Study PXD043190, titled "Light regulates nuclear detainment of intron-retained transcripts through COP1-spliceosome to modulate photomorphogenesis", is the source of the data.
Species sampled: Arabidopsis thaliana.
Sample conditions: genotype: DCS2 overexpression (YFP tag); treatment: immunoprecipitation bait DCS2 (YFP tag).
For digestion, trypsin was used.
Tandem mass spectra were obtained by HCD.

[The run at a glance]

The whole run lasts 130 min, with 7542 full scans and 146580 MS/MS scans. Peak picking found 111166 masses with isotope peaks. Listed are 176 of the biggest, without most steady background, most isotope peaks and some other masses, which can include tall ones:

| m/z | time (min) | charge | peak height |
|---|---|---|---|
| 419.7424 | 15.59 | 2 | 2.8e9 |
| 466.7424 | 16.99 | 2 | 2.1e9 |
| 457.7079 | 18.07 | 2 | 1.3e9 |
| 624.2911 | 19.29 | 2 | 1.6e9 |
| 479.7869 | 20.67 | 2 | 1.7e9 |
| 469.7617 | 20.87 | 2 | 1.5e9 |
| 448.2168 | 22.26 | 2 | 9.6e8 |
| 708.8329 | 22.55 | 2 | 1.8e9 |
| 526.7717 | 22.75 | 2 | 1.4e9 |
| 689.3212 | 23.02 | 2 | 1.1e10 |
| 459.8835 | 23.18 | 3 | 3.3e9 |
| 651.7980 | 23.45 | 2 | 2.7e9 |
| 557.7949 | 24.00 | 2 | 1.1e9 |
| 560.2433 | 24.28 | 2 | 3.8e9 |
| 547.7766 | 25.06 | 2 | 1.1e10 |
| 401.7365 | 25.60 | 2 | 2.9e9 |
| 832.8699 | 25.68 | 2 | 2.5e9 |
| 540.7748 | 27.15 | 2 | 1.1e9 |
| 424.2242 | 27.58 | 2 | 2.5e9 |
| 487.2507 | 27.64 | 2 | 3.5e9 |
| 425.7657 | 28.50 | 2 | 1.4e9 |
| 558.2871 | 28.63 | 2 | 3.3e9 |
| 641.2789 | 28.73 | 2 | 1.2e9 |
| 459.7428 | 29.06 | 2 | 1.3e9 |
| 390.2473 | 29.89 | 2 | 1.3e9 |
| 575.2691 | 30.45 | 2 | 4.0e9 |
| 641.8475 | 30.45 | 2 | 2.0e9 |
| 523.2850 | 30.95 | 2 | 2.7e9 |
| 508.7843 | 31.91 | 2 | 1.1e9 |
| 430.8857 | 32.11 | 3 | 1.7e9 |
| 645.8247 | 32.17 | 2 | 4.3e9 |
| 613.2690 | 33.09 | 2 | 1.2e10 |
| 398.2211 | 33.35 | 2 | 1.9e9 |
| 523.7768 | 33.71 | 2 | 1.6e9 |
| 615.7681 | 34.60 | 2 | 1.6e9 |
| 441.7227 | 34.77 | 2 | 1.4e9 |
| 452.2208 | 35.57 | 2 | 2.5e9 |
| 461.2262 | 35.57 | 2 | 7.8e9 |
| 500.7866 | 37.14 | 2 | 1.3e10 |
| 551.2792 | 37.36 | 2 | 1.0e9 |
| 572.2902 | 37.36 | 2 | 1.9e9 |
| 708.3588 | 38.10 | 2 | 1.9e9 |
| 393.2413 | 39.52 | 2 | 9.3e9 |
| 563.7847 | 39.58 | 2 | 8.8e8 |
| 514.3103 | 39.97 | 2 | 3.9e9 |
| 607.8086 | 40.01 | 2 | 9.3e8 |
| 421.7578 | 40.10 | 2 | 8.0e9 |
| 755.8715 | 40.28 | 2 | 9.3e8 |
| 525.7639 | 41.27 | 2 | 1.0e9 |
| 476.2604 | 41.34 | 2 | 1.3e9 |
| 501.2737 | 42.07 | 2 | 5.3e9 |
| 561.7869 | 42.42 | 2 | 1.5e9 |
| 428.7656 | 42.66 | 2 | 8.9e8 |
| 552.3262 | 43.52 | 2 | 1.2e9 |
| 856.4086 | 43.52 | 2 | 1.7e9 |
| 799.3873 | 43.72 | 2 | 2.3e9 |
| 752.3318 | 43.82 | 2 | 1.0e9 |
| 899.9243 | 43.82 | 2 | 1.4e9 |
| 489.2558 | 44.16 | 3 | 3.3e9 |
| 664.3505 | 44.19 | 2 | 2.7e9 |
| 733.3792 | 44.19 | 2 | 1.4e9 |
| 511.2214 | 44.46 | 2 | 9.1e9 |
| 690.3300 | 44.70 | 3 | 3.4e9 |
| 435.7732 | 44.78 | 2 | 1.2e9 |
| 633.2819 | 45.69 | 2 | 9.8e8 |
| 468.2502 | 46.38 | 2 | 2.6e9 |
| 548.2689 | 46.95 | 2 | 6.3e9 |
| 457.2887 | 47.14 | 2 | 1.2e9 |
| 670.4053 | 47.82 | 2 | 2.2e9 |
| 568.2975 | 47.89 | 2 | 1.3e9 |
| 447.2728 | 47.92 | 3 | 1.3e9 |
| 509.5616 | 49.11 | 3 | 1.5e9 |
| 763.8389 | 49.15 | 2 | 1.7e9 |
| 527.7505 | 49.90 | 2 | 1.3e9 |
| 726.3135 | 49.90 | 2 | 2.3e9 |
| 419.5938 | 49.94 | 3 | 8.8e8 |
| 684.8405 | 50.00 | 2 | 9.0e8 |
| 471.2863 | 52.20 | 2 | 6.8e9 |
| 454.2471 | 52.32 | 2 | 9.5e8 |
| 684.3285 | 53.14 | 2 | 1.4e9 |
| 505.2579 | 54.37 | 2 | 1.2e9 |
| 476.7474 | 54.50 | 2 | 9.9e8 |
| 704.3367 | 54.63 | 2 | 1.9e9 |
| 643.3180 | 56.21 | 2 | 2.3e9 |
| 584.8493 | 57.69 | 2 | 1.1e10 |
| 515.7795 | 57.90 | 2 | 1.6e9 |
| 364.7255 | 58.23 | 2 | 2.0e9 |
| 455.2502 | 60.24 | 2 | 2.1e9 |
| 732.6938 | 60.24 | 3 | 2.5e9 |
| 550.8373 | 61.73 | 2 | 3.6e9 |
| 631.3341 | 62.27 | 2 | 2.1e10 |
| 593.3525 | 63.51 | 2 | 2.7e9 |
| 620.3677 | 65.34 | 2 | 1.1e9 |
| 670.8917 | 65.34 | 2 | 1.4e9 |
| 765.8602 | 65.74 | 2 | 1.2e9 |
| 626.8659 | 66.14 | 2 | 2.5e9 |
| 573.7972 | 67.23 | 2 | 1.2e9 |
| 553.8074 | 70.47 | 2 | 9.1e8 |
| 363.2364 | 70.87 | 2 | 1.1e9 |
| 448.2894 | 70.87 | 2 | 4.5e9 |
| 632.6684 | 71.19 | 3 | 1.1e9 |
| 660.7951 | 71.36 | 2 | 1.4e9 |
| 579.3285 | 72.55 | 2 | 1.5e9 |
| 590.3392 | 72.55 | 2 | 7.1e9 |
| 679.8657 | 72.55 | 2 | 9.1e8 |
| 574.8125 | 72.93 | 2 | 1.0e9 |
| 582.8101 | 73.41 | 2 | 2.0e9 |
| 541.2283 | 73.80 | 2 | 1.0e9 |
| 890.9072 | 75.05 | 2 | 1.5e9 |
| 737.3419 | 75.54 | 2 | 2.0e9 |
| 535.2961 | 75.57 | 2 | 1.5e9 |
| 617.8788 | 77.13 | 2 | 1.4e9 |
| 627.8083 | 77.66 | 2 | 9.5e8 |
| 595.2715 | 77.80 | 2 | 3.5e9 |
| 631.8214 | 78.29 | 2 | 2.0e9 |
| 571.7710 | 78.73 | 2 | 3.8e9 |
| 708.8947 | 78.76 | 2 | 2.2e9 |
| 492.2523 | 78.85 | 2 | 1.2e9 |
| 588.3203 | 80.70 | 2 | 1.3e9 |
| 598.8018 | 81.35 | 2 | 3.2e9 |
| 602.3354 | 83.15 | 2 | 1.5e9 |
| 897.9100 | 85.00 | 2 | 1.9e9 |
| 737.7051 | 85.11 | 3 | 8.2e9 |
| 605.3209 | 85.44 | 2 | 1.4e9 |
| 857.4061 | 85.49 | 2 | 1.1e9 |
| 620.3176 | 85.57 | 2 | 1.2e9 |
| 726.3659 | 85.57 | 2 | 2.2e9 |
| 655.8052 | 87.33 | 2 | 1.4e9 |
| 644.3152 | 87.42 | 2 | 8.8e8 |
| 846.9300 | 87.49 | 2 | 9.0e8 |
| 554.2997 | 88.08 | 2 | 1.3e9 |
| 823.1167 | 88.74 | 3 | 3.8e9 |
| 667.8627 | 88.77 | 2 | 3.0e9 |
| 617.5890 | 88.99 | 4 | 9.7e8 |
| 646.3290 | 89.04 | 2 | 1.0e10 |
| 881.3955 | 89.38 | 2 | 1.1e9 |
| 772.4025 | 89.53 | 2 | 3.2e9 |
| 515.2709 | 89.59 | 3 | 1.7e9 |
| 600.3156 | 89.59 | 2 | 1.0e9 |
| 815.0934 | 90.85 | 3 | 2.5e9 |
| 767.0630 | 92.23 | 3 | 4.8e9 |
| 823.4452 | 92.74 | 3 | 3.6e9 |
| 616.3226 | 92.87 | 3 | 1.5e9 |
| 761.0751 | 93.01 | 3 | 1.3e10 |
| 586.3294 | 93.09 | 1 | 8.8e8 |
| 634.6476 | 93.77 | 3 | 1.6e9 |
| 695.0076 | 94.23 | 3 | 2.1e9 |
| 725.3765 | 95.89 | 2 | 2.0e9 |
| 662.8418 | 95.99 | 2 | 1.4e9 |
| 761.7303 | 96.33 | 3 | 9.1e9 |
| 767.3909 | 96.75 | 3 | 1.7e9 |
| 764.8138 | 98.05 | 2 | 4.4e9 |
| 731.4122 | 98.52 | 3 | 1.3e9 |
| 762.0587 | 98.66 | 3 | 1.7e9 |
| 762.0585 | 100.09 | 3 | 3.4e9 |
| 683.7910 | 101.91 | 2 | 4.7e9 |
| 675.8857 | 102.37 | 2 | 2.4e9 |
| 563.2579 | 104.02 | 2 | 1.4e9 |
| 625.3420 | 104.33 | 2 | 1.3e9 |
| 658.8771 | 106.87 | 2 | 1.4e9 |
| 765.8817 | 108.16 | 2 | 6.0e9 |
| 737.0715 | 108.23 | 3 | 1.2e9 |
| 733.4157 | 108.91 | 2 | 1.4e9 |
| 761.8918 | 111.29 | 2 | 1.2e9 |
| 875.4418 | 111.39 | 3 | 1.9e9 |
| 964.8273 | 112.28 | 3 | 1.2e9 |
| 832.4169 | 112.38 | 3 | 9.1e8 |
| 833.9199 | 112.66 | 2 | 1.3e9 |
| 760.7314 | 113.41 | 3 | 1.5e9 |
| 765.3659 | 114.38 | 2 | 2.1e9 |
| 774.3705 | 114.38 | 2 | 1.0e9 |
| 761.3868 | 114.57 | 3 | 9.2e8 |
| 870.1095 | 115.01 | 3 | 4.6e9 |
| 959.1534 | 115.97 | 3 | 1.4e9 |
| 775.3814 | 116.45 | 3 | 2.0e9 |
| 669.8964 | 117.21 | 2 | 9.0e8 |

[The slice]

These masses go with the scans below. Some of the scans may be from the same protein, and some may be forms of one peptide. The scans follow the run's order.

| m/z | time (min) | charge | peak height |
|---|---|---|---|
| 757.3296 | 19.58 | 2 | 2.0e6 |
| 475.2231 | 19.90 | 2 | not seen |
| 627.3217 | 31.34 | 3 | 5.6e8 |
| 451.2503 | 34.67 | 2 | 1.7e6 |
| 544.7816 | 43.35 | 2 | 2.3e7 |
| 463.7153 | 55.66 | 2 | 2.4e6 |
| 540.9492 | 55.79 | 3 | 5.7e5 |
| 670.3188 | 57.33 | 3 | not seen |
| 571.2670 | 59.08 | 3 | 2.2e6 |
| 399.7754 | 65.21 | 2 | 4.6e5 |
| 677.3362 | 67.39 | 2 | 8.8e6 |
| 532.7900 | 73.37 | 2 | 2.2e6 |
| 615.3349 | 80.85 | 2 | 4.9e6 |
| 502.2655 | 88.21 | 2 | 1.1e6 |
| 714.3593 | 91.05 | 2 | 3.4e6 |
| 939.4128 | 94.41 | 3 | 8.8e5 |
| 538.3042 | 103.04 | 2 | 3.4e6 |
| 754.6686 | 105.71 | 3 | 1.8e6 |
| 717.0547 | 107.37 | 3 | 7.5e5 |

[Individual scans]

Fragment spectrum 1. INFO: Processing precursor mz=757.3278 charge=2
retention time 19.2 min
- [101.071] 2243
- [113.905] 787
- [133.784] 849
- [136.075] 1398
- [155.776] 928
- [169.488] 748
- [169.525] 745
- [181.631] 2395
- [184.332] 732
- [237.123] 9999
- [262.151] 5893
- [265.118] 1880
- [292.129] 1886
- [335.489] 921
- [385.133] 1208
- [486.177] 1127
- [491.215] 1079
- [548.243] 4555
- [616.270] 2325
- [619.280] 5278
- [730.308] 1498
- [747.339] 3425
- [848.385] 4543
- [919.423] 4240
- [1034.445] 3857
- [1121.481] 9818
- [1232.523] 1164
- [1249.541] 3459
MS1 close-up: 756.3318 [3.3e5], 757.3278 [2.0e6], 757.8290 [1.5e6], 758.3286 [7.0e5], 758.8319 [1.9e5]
Best hit: TYQSDATQAGGGDSR (confident)
What each peak is: 101.071 = Imm-Q, 136.075 = Imm-Y, 237.123 = a2, 262.151 = y2, 265.118 = b2, 292.129 = int YQ, 548.243 = y6, 616.270 = y13-H2O²⁺, 619.280 = y7, 730.308 = y8-NH3, 747.339 = y8, 848.385 = y9, 919.423 = y10, 1034.445 = y11, 1121.481 = y12, 1232.523 = y13-NH3, 1249.541 = y13

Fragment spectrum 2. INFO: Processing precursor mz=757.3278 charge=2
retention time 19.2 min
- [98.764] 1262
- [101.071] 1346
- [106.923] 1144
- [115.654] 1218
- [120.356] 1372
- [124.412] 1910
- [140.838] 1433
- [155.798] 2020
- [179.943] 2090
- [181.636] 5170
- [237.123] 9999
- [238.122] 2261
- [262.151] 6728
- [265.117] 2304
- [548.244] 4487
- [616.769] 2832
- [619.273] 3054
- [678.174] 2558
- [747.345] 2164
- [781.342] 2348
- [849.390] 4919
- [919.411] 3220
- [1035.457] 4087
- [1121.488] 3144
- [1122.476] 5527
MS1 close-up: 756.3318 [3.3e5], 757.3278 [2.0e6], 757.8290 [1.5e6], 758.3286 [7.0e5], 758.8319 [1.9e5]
Same precursor as scan 1 and at about the same time. Recurring here: that scan's b2, y2, y6, y7, y8, y10 and y12.
Best hit: TYQSDATQAGGGDSR (confident)
What each peak is: 101.071 = Imm-Q, 237.123 = a2, 262.151 = y2, 265.117 = b2, 548.244 = y6, 616.769 = y13-NH3²⁺, 619.273 = y7, 747.345 = y8, 919.411 = y10, 1121.488 = y12

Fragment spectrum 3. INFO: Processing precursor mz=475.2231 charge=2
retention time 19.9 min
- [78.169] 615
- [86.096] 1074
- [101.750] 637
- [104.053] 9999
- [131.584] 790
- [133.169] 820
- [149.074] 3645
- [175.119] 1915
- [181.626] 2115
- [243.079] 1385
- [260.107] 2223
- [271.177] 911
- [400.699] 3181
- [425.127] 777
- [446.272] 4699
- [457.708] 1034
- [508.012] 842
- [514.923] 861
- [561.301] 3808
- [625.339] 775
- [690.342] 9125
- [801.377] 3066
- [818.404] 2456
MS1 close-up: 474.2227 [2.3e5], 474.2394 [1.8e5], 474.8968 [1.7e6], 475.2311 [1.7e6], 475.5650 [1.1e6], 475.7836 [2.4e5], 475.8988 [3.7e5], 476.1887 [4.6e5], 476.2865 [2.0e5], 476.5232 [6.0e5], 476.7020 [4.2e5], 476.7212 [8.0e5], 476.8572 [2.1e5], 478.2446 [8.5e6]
Best hit: MQEDSAIR (confident)
What each peak is: 86.096 = Imm-L/I, 104.053 = Imm-M, 175.119 = y1, 243.079 = b2-NH3, 260.107 = b2, 271.177 = y2-NH3, 400.699 = y7-H2O²⁺, 446.272 = y4, 561.301 = y5, 690.342 = y6, 801.377 = y7-NH3, 818.404 = y7

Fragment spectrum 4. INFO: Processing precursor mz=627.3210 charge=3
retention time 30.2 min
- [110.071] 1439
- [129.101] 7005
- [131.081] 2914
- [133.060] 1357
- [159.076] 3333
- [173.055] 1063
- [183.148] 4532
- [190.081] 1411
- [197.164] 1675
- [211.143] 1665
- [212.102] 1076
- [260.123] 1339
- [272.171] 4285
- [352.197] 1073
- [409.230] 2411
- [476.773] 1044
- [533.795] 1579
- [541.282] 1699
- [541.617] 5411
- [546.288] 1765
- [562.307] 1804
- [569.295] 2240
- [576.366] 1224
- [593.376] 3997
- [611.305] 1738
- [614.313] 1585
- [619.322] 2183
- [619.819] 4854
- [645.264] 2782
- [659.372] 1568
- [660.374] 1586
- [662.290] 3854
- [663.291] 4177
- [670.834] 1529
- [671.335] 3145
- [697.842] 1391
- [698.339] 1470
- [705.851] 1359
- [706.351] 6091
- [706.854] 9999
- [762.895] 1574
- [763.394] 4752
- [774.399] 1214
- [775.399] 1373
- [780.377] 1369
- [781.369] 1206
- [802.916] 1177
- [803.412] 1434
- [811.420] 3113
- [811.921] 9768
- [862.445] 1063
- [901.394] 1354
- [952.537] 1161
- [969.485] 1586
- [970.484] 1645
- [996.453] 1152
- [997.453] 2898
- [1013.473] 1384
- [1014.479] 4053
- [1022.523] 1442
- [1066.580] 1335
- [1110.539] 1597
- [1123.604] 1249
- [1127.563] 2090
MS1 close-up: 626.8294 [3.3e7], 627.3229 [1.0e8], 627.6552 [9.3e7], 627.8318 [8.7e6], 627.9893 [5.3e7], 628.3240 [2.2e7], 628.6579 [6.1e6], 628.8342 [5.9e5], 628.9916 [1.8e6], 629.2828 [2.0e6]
Best hit: no peptide assigned

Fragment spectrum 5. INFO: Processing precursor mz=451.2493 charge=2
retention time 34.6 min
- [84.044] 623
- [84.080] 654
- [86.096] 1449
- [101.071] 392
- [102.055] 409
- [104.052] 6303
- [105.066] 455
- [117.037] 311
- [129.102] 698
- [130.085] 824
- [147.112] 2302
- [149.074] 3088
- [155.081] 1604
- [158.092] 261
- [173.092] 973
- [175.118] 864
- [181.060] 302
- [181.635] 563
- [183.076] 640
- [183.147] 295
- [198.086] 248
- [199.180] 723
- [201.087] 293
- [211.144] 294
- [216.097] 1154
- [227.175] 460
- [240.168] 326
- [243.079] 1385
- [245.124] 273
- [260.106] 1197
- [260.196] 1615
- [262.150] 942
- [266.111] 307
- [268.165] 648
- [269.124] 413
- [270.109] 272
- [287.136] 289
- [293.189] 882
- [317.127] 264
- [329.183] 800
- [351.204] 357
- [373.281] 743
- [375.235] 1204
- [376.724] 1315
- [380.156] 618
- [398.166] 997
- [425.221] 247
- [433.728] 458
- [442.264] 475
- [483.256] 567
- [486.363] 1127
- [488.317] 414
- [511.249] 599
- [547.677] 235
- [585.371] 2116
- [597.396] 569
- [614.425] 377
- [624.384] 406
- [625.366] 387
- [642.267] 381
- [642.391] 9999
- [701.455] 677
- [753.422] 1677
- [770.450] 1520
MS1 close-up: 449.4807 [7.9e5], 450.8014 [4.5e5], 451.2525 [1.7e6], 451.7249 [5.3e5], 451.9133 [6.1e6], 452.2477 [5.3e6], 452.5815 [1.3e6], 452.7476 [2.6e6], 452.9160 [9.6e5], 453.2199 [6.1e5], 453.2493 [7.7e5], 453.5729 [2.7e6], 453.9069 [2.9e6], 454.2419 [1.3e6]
Best hit: MQGPIISR (confident)
What each peak is: 84.044 = Imm-Q-NH3, 86.096 = Imm-L/I, 101.071 = Imm-Q, 104.052 = Imm-M, 155.081 = int GP, 158.092 = y1-NH3, 175.118 = y1, 183.147 = int PI-CO, 199.180 = int II-CO, 211.144 = int PI, 227.175 = int II, 243.079 = b2-NH3, 245.124 = y2-NH3, 260.106 = b2, 262.150 = y2, 268.165 = int GPI, 293.189 = y5²⁺, 317.127 = b3, 375.235 = y3, 376.724 = y7-H2O²⁺, 488.317 = y4, 585.371 = y5, 624.384 = y6-H2O, 625.366 = y6-NH3, 642.391 = y6, 753.422 = y7-NH3, 770.450 = y7

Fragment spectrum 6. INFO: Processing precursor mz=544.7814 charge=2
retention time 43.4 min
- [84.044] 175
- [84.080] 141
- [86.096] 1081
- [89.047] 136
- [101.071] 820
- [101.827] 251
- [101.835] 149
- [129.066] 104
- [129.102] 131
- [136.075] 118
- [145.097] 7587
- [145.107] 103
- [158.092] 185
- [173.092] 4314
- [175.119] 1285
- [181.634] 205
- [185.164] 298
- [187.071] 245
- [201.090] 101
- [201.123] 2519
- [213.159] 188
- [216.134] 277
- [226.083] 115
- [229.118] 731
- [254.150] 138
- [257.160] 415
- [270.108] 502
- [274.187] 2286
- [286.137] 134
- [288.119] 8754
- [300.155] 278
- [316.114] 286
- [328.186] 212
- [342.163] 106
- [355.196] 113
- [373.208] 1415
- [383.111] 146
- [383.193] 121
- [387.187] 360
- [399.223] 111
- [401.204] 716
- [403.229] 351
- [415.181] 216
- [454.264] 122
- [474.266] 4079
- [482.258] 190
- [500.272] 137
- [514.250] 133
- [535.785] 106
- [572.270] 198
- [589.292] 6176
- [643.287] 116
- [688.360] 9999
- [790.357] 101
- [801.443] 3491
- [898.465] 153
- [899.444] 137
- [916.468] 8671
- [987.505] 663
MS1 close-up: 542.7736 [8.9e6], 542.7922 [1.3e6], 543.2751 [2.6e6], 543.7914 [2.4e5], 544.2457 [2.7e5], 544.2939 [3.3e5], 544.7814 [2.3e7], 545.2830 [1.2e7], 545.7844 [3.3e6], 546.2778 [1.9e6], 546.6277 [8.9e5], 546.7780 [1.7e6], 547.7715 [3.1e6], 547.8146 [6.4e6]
Best hit: EASLVDEIGR (confident)
What each peak is: 84.044 = Imm-E-H2O, 86.096 = Imm-L/I, 158.092 = y1-NH3, 173.092 = a2, 175.119 = y1, 185.164 = int LV-CO, 201.090 = b2, 201.123 = int SL, 213.159 = int LV, 270.108 = b3-H2O, 288.119 = b3, 300.155 = int EIG, 328.186 = int LVD, 373.208 = a4, 383.193 = b4-H2O, 401.204 = b4, 415.181 = int DEIG, 474.266 = y4, 482.258 = b5-H2O, 500.272 = b5, 572.270 = y5-NH3, 589.292 = y5, 688.360 = y6, 801.443 = y7

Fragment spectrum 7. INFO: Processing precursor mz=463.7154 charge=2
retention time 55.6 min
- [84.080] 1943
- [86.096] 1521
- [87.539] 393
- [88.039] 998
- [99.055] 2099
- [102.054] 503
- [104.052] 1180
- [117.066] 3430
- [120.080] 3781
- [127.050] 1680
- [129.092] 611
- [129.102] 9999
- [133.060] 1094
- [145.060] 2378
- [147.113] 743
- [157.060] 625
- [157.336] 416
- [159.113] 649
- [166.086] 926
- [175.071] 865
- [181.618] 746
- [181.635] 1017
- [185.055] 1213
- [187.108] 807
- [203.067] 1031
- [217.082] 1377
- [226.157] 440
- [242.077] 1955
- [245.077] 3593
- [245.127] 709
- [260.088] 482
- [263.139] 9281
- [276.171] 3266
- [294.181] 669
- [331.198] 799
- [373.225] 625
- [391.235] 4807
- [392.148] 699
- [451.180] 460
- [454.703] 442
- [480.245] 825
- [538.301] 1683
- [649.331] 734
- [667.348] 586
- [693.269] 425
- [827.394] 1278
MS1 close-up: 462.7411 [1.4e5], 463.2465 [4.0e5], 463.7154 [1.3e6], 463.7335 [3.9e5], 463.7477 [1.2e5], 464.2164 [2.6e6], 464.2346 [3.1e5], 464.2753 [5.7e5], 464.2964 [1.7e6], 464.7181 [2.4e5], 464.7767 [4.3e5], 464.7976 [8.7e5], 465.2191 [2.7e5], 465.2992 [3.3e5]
Best hit: GSDEFKPF (confident)
What each peak is: 84.080 = Imm-K-NH3, 88.039 = Imm-D, 102.054 = Imm-E, 117.066 = a2, 120.080 = Imm-F, 127.050 = b2-H2O, 145.060 = b2, 166.086 = y1, 175.071 = int SD-CO, 185.055 = int SD-H2O, 203.067 = int SD, 217.082 = int DE-CO, 226.157 = int KP, 242.077 = b3-H2O, 245.077 = int DE, 245.127 = y2-H2O, 260.088 = b3, 263.139 = y2, 276.171 = int FK, 373.225 = y3-H2O, 391.235 = y3, 392.148 = int DEF, 538.301 = y4, 649.331 = y5-H2O, 667.348 = y5

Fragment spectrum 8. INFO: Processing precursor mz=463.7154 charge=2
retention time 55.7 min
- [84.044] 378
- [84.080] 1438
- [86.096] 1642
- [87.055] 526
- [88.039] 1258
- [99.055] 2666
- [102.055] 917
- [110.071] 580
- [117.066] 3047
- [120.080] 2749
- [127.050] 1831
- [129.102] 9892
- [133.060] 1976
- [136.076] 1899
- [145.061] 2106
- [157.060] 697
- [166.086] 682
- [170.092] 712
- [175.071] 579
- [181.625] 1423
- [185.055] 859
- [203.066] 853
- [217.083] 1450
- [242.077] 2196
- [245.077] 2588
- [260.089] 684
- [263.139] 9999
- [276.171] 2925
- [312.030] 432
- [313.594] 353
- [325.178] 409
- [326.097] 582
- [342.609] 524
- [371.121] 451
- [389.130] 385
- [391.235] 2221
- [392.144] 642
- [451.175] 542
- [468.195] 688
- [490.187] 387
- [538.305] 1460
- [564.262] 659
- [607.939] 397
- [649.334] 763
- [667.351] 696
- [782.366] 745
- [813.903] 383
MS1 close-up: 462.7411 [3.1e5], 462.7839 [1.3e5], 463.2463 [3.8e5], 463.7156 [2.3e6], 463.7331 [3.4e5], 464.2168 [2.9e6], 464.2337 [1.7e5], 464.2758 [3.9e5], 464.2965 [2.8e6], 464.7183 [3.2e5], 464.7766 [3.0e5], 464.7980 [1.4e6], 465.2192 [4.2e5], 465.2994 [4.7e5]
The same precursor as scan 7 and at about the same time. Shared peaks include scan 7's b2, b3, y1, y2, y3, y4 and y5.
Best hit: GSDEFKPF (confident)
What each peak is: 84.044 = Imm-E-H2O, 84.080 = Imm-K-NH3, 88.039 = Imm-D, 102.055 = Imm-E, 117.066 = a2, 120.080 = Imm-F, 127.050 = b2-H2O, 145.061 = b2, 166.086 = y1, 175.071 = int SD-CO, 185.055 = int SD-H2O, 203.066 = int SD, 217.083 = int DE-CO, 242.077 = b3-H2O, 245.077 = int DE, 260.089 = b3, 263.139 = y2, 276.171 = int FK, 371.121 = b4-H2O, 389.130 = b4, 391.235 = y3, 392.144 = int DEF, 538.305 = y4, 649.334 = y5-H2O, 667.351 = y5, 782.366 = y6

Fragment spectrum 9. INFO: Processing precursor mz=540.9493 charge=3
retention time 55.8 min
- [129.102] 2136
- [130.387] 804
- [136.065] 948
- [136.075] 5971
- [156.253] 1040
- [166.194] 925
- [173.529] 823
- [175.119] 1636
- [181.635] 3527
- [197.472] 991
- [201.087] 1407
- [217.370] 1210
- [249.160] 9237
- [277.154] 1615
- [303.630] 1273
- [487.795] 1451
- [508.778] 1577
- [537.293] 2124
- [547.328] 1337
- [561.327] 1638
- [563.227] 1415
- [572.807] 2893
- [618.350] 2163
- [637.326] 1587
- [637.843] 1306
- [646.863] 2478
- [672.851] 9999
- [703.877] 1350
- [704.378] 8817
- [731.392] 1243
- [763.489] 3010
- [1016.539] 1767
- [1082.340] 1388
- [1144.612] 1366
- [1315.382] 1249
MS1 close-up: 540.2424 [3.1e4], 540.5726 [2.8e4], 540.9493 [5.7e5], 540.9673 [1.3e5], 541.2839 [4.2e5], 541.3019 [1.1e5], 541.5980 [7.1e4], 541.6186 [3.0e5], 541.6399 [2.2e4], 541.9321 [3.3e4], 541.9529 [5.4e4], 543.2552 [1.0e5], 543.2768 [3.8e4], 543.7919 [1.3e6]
Best hit: YIAEAGPSKPGLFDR (confident)
What each peak is: 136.075 = Imm-Y, 175.119 = y1, 201.087 = int AE, 249.160 = a2, 277.154 = b2, 508.778 = y9²⁺, 537.293 = y10²⁺, 572.807 = y11²⁺, 637.326 = y12²⁺, 672.851 = y13²⁺, 704.378 = y6, 1016.539 = y9, 1144.612 = y11

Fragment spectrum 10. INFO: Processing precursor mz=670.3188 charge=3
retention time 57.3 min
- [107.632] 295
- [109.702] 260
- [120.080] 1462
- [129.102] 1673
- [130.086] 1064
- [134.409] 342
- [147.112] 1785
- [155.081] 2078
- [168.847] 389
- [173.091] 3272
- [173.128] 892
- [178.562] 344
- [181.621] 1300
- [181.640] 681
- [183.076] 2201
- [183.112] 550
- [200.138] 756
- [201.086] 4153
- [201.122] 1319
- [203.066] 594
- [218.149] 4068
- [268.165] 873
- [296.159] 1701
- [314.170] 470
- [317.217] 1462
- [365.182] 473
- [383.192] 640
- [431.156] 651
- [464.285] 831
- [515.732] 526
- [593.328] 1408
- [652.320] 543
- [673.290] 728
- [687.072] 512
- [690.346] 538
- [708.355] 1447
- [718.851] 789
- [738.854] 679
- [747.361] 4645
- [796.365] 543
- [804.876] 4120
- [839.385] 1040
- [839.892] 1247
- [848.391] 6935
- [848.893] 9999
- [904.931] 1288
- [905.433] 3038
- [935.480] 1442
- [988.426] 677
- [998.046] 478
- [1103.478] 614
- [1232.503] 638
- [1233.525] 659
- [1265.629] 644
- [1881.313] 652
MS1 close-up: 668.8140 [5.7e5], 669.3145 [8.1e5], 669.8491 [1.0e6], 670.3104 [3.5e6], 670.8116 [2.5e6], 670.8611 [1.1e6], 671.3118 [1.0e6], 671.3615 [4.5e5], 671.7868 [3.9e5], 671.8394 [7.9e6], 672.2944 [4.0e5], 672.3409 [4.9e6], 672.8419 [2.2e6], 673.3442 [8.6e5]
Best hit: EALSDGGNSDKNIDEFVAK (confident)
What each peak is: 120.080 = Imm-F, 129.102 = y1-H2O, 130.086 = y1-NH3, 147.112 = y1, 173.091 = a2, 183.076 = b2-H2O, 200.138 = y2-H2O, 201.086 = b2, 201.122 = y2-NH3, 203.066 = int SD, 218.149 = y2, 296.159 = b3-H2O, 314.170 = b3, 317.217 = y3, 383.192 = b4-H2O, 464.285 = y4, 593.328 = y5, 690.346 = y12²⁺, 708.355 = y6, 718.851 = y13²⁺, 738.854 = y14-NH3²⁺, 747.361 = y14²⁺, 796.365 = y15-NH3²⁺, 804.876 = y15²⁺, 839.385 = y16-H2O²⁺, 839.892 = y16-H2O²⁺+i, 848.391 = y16²⁺, 848.893 = y16²⁺+i, 904.931 = y17²⁺, 935.480 = y8, 1265.629 = y11

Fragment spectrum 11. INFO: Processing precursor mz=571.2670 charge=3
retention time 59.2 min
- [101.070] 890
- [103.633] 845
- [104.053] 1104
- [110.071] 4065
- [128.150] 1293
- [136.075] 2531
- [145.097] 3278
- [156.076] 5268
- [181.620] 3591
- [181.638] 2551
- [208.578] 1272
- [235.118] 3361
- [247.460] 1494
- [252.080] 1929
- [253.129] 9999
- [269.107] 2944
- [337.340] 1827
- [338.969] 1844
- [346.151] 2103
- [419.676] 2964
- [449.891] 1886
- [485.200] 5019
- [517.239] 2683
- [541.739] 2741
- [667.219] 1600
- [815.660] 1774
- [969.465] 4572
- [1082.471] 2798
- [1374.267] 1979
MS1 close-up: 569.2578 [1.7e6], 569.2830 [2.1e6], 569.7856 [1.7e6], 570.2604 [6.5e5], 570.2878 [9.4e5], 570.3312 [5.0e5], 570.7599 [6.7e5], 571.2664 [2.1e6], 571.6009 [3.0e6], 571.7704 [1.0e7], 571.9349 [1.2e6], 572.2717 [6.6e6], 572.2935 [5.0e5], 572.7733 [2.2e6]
Best hit: no peptide assigned

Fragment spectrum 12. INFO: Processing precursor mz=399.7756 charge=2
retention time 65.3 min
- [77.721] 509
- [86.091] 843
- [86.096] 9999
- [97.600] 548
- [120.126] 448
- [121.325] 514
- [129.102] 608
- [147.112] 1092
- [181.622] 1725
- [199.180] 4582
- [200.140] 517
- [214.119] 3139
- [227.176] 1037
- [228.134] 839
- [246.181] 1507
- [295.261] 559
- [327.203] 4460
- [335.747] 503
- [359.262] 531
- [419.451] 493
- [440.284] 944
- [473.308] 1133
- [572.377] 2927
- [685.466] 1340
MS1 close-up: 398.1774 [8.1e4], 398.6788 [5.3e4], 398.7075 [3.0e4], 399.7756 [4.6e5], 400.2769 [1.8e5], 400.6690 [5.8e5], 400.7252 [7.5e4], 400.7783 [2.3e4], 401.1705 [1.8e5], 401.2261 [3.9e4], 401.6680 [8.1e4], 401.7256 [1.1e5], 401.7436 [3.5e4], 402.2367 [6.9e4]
Best hit: LLVNLVK (probable); ILVNIVK (unlikely)
Leucine and isoleucine cannot be told apart here.
What each peak is (top candidate): 86.096 = Imm-L/I, 129.102 = y1-H2O, 147.112 = y1, 199.180 = a2, 200.140 = int NL-CO, 214.119 = int VN, 227.176 = b2, 228.134 = int NL, 246.181 = y2, 327.203 = int LVN, 359.262 = y3, 440.284 = b4, 473.308 = y4, 572.377 = y5, 685.466 = y6

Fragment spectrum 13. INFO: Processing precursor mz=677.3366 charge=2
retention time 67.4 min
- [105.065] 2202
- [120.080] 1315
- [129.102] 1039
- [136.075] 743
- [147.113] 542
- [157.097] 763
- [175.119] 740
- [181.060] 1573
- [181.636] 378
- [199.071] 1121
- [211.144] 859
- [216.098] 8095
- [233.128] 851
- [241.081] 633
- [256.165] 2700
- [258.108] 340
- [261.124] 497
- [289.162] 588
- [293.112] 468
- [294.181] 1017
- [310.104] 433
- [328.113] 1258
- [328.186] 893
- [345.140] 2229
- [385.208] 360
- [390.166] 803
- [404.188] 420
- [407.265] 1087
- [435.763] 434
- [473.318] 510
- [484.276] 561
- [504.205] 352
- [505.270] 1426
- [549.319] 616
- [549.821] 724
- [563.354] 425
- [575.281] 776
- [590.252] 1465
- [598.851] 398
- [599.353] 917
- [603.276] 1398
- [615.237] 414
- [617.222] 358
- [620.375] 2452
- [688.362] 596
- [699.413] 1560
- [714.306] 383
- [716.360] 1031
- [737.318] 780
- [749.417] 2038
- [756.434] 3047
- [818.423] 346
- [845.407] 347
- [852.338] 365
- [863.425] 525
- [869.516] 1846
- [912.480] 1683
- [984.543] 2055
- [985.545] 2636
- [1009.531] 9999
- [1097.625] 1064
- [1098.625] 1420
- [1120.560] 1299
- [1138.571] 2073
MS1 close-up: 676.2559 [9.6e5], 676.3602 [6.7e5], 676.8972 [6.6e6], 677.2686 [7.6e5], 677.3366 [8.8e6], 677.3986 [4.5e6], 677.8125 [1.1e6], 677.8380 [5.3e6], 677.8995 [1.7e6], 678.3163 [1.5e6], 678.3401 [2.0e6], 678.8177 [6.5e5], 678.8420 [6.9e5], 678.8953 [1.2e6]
Best hit: not identified

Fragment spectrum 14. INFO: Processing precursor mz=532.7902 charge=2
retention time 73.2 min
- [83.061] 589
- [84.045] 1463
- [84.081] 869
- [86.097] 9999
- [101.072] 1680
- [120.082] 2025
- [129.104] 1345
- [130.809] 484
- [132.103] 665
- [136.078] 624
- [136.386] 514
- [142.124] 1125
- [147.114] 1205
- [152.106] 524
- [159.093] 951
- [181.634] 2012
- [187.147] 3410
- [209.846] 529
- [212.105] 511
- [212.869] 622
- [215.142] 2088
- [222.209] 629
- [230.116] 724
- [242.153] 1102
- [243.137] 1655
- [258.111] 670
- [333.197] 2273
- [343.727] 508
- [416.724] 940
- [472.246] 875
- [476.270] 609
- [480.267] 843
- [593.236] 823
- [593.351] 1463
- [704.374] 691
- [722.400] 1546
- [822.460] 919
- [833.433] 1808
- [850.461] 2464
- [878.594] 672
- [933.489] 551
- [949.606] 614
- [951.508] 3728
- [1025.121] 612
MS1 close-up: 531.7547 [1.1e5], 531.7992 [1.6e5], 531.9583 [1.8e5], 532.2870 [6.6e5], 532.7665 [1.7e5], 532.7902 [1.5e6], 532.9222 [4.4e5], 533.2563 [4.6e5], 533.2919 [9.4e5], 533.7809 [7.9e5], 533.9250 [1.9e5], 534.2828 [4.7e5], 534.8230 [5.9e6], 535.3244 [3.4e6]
Best hit: ITQELFWK (confident)
What each peak is: 84.045 = Imm-E-H2O, 84.081 = Imm-K-NH3, 86.097 = Imm-L/I, 101.072 = Imm-Q, 120.082 = Imm-F, 129.104 = y1-H2O, 147.114 = y1, 159.093 = Imm-W, 187.147 = a2, 212.105 = int TQ-H2O, 215.142 = b2, 230.116 = int TQ, 243.137 = int EL, 258.111 = int QE, 333.197 = y2, 416.724 = y6-H2O²⁺, 472.246 = b4, 480.267 = y3, 593.351 = y4, 722.400 = y5, 833.433 = y6-NH3, 850.461 = y6, 933.489 = y7-H2O, 951.508 = y7

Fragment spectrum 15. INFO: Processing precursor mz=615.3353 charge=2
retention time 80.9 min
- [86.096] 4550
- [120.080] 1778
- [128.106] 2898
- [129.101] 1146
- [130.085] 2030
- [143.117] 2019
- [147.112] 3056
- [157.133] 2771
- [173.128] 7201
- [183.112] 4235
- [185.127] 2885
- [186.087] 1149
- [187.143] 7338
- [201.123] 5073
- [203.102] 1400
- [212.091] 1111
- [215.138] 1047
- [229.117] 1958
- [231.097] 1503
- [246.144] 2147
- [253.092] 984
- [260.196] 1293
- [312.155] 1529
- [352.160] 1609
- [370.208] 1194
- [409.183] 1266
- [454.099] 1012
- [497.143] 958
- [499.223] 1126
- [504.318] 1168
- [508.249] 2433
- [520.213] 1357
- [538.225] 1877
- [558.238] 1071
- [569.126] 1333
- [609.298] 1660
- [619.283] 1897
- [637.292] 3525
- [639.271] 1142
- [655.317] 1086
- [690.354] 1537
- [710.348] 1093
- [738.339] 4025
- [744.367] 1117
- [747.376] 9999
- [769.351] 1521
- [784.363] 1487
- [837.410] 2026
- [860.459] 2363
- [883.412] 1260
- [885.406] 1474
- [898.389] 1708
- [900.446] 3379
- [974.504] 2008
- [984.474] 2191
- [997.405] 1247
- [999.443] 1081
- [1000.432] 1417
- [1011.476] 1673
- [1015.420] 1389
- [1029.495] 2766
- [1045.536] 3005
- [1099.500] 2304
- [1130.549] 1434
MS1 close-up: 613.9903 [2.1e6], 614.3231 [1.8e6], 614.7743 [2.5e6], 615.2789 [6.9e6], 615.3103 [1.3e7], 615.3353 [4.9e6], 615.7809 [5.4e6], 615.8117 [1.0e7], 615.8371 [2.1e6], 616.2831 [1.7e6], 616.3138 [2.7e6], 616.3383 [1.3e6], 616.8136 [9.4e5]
Best hit: ALANIGWSEIR (confident)
What each peak is: 86.096 = Imm-L/I, 157.133 = a2, 185.127 = b2, 370.208 = b4, 690.354 = y5, 747.376 = y6, 860.459 = y7, 974.504 = y8, 1045.536 = y9

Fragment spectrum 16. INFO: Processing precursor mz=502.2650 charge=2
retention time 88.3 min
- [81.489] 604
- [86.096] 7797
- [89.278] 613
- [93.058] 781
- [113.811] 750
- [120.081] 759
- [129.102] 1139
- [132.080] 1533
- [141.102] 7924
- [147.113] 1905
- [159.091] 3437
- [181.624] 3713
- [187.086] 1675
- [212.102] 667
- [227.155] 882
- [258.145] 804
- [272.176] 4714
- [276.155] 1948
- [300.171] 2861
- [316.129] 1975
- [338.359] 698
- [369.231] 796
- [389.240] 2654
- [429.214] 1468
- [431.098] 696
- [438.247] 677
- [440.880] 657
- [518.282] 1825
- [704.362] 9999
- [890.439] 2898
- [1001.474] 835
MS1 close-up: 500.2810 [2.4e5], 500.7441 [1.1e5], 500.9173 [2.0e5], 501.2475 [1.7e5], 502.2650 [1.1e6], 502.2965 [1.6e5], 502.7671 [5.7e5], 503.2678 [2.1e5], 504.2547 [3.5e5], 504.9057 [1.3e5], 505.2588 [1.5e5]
Best hit: LWWELEK (confident)
What each peak is: 86.096 = Imm-L/I, 129.102 = y1-H2O, 147.113 = y1, 159.091 = Imm-W, 258.145 = y2-H2O, 272.176 = a2, 276.155 = y2, 300.171 = b2, 316.129 = int WE, 389.240 = y3, 429.214 = int WEL, 518.282 = y4, 704.362 = y5, 890.439 = y6

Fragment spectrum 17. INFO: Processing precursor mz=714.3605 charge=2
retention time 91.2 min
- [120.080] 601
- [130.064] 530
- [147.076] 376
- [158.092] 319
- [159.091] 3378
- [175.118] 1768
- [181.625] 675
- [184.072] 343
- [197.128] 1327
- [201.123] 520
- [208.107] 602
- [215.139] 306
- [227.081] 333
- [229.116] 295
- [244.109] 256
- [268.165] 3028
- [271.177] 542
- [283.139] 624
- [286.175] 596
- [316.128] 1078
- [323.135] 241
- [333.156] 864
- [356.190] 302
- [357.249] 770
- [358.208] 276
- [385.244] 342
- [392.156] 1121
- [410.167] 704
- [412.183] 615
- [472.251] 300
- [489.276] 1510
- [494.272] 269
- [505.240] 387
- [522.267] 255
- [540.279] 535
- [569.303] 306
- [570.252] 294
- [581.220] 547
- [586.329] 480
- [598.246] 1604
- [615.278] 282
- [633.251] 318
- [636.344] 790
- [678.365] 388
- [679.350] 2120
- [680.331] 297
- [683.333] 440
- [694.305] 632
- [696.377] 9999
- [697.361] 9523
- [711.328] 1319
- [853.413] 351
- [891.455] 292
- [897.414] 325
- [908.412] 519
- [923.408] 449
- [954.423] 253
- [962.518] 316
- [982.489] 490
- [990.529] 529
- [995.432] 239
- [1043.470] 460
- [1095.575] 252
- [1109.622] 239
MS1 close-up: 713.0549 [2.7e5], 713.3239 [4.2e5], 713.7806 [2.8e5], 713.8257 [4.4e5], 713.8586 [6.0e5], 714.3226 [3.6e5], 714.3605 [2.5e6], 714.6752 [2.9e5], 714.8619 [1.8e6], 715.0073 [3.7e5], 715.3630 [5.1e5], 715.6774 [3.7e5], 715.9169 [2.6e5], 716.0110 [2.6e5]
Best hit: ITAVPANEGEIWGA (probable)
What each peak is: 147.076 = y2, 159.091 = Imm-W, 197.128 = b2-H2O, 215.139 = b2, 268.165 = b3-H2O, 286.175 = b3, 333.156 = y3, 357.249 = a4, 385.244 = b4, 982.489 = b10, 1043.470 = y10, 1095.575 = b11

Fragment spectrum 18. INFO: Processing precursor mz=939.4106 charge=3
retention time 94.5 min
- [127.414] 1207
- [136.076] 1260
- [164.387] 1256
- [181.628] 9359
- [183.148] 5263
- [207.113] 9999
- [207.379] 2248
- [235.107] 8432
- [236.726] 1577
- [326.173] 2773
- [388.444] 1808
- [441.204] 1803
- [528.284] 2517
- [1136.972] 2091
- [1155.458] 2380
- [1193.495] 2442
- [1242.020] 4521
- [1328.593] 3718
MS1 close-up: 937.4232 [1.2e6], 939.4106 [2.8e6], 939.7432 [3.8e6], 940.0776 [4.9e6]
Best hit: SFVPIDDGFEEDHPSTDTSPDYFAK (probable)
What each peak is: 136.076 = Imm-Y, 207.113 = a2, 235.107 = b2, 528.284 = y4, 1136.972 = y20²⁺, 1193.495 = y21²⁺, 1242.020 = y22²⁺, 1328.593 = y12

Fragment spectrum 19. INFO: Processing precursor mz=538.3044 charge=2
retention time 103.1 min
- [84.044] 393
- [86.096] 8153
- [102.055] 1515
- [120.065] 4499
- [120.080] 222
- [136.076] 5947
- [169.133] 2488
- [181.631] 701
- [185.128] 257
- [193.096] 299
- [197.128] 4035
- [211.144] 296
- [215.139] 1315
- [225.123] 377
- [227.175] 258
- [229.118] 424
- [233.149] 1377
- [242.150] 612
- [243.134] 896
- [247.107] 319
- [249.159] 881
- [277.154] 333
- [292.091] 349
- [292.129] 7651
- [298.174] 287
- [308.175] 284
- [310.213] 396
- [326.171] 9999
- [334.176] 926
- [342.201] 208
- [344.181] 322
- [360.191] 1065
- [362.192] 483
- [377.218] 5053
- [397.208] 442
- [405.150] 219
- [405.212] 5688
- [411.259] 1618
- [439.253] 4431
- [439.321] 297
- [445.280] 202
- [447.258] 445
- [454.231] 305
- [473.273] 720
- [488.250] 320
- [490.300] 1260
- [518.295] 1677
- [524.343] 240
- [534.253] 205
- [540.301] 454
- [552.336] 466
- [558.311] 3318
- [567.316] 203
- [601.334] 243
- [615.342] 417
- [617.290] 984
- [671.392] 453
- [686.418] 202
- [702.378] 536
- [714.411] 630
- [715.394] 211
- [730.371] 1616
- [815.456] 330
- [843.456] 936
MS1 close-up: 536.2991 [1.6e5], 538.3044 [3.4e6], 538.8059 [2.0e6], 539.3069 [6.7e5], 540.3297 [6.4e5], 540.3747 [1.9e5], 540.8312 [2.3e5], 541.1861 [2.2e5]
Best hit: AGYIIPVEIT (confident)
What each peak is: 84.044 = Imm-E-H2O, 86.096 = Imm-L/I, 102.055 = y1-H2O, 120.065 = y1, 136.076 = Imm-Y, 169.133 = int PV-CO, 197.128 = int PV, 211.144 = int IP, 215.139 = y2-H2O, 225.123 = int EI-H2O, 227.175 = int II, 229.118 = int VE, 233.149 = y2, 243.134 = int EI, 249.159 = int YI-CO, 277.154 = int YI, 292.129 = b3, 310.213 = int IPV, 326.171 = int PVE, 334.176 = int GYI, 342.201 = int VEI, 344.181 = y3-H2O, 362.192 = y3, 377.218 = a4, 405.212 = b4, 439.253 = int IPVE, 447.258 = int GYII, 490.300 = a5, 518.295 = b5, 540.301 = y5-H2O, 558.311 = y5, 615.342 = b6, 671.392 = y6, 686.418 = a7, 714.411 = b7, 843.456 = b8

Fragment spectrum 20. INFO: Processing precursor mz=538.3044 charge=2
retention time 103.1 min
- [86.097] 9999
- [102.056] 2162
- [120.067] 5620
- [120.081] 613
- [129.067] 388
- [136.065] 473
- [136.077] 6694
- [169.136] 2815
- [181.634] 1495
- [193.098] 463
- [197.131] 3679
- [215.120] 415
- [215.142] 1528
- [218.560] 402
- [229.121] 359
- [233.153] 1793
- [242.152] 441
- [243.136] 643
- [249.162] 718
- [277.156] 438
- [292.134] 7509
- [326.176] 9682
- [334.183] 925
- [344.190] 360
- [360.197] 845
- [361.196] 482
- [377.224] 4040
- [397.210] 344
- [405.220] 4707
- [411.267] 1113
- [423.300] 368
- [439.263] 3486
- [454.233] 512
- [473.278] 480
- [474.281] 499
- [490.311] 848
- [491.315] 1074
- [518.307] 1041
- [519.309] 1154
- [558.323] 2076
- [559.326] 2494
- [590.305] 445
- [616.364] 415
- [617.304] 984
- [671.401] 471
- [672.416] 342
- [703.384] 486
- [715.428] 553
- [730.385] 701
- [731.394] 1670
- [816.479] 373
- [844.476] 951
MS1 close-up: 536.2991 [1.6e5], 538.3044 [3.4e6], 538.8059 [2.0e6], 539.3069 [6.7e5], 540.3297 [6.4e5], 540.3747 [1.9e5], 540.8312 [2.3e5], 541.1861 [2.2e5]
The same precursor as scan 19 and at about the same time. Shared peaks include scan 19's b3, b4, b5, y1, y2, y5 and y6.
Best hit: AGYIIPVEIT (confident)
What each peak is: 86.097 = Imm-L/I, 102.056 = y1-H2O, 120.067 = y1, 129.067 = b2, 136.077 = Imm-Y, 169.136 = int PV-CO, 197.131 = int PV, 215.142 = y2-H2O, 229.121 = int VE, 233.153 = y2, 243.136 = int EI, 249.162 = int YI-CO, 277.156 = int YI, 292.134 = b3, 326.176 = int PVE, 334.183 = int GYI, 344.190 = y3-H2O, 377.224 = a4, 405.220 = b4, 423.300 = int IIPV, 439.263 = int IPVE, 490.311 = a5, 518.307 = b5, 558.323 = y5, 671.401 = y6

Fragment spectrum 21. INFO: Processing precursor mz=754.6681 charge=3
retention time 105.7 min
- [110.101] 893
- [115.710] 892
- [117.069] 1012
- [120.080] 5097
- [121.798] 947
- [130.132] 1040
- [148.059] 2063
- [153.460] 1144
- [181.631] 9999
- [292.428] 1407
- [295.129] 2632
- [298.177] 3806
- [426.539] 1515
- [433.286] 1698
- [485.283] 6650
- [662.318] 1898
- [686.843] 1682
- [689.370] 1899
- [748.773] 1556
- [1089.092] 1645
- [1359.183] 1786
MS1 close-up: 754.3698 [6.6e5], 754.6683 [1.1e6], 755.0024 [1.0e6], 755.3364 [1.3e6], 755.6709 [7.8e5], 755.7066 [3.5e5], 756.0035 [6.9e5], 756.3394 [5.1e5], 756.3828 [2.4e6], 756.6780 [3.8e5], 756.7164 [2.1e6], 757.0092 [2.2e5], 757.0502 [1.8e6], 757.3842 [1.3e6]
Best hit: unknown

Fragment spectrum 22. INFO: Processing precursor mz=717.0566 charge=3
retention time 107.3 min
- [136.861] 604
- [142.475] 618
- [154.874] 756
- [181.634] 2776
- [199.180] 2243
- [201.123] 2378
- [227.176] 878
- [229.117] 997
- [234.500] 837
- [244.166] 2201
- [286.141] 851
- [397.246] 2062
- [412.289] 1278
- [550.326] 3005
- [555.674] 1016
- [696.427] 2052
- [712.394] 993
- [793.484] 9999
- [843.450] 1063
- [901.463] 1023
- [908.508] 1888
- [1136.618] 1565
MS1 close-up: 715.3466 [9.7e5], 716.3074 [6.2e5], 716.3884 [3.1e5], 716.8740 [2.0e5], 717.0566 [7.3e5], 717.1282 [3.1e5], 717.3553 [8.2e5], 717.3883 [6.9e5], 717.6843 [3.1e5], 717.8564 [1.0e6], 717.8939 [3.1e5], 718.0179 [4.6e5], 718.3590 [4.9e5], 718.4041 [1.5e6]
Best hit: IIAGTAANMGIDIDPPILEPK (probable)
What each peak is: 199.180 = a2, 201.123 = int ID-CO, 227.176 = b2, 229.117 = int ID, 244.166 = y2, 286.141 = int GID, 397.246 = y7²⁺, 550.326 = int PPILE, 696.427 = y6, 712.394 = b8, 793.484 = y7, 843.450 = b9, 908.508 = y8, 1136.618 = y10

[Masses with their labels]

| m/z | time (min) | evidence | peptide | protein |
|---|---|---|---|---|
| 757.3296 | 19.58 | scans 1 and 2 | TYQSDATQAGGGDSR | EIF4G |
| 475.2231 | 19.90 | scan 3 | MQEDSAIR | hypothetical protein (A0A7G2ELM8) |
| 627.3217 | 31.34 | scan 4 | unknown | - |
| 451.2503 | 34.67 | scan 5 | MQGPIISR | EIF4G |
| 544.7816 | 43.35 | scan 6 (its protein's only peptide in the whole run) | EASLVDEIGR | TF-B3 domain-containing protein (A0A654GES8) (rests on one peptide) |
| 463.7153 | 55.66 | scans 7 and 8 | GSDEFKPF | RER1A (or a close relative) |
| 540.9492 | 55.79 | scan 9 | YIAEAGPSKPGLFDR | hypothetical protein (A0A7G2ELM8) |
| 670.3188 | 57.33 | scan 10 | EALSDGGNSDKNIDEFVAK | UGT74D1 |
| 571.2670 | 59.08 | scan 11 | unknown | - |
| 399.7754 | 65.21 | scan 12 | LLVNLVK | EIF4G (or a close relative) |
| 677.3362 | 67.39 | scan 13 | unknown | - |
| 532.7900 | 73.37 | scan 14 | ITQELFWK | NUP160 |
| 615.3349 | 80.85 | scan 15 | ALANIGWSEIR | hypothetical protein (A0A7G2FEX7) |
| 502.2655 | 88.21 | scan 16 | LWWELEK | NUP160 |
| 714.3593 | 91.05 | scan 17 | ITAVPANEGEIWGA | hypothetical protein (A0A178UAU4) |
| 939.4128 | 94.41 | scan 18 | SFVPIDDGFEEDHPSTDTSPDYFAK | UGT74D1 |
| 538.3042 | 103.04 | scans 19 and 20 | AGYIIPVEIT | RPL11 |
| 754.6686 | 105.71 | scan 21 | unknown | - |
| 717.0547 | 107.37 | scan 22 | IIAGTAANMGIDIDPPILEPK | RPL11 |

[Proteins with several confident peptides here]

- Scans 1, 2, 5 and 12: 3 peptides of Eukaryotic translation initiation factor 4G (EIF4G, Q76E23). These scans cover residues 1026-1033, 1449-1463 and 1598-1604 of its 1727 residues. 1 of the peptides could also come from a close relative.
- Scans 3 and 9: 2 peptides of hypothetical protein (AT9943_LOCUS9955, A0A7G2ELM8). These scans cover residues 1398-1405 and 1747-1761 of its 1842 residues.
- Scans 10 and 18: 2 peptides of UDP-glycosyltransferase 74D1 (UGT74D1, Q9SKC5). These scans cover residues 64-88 and 435-453 of its 456 residues.
- Scans 14 and 16: 2 peptides of Nuclear pore complex protein NUP160 (NUP160, Q9C811). These scans cover residues 1091-1098 and 1447-1453 of its 1495 residues.
- Scans 19, 20 and 22: 2 peptides of Large ribosomal subunit protein uL11c (RPL11, Q9MAP3). These scans cover residues 119-128 and 196-216 of its 222 residues.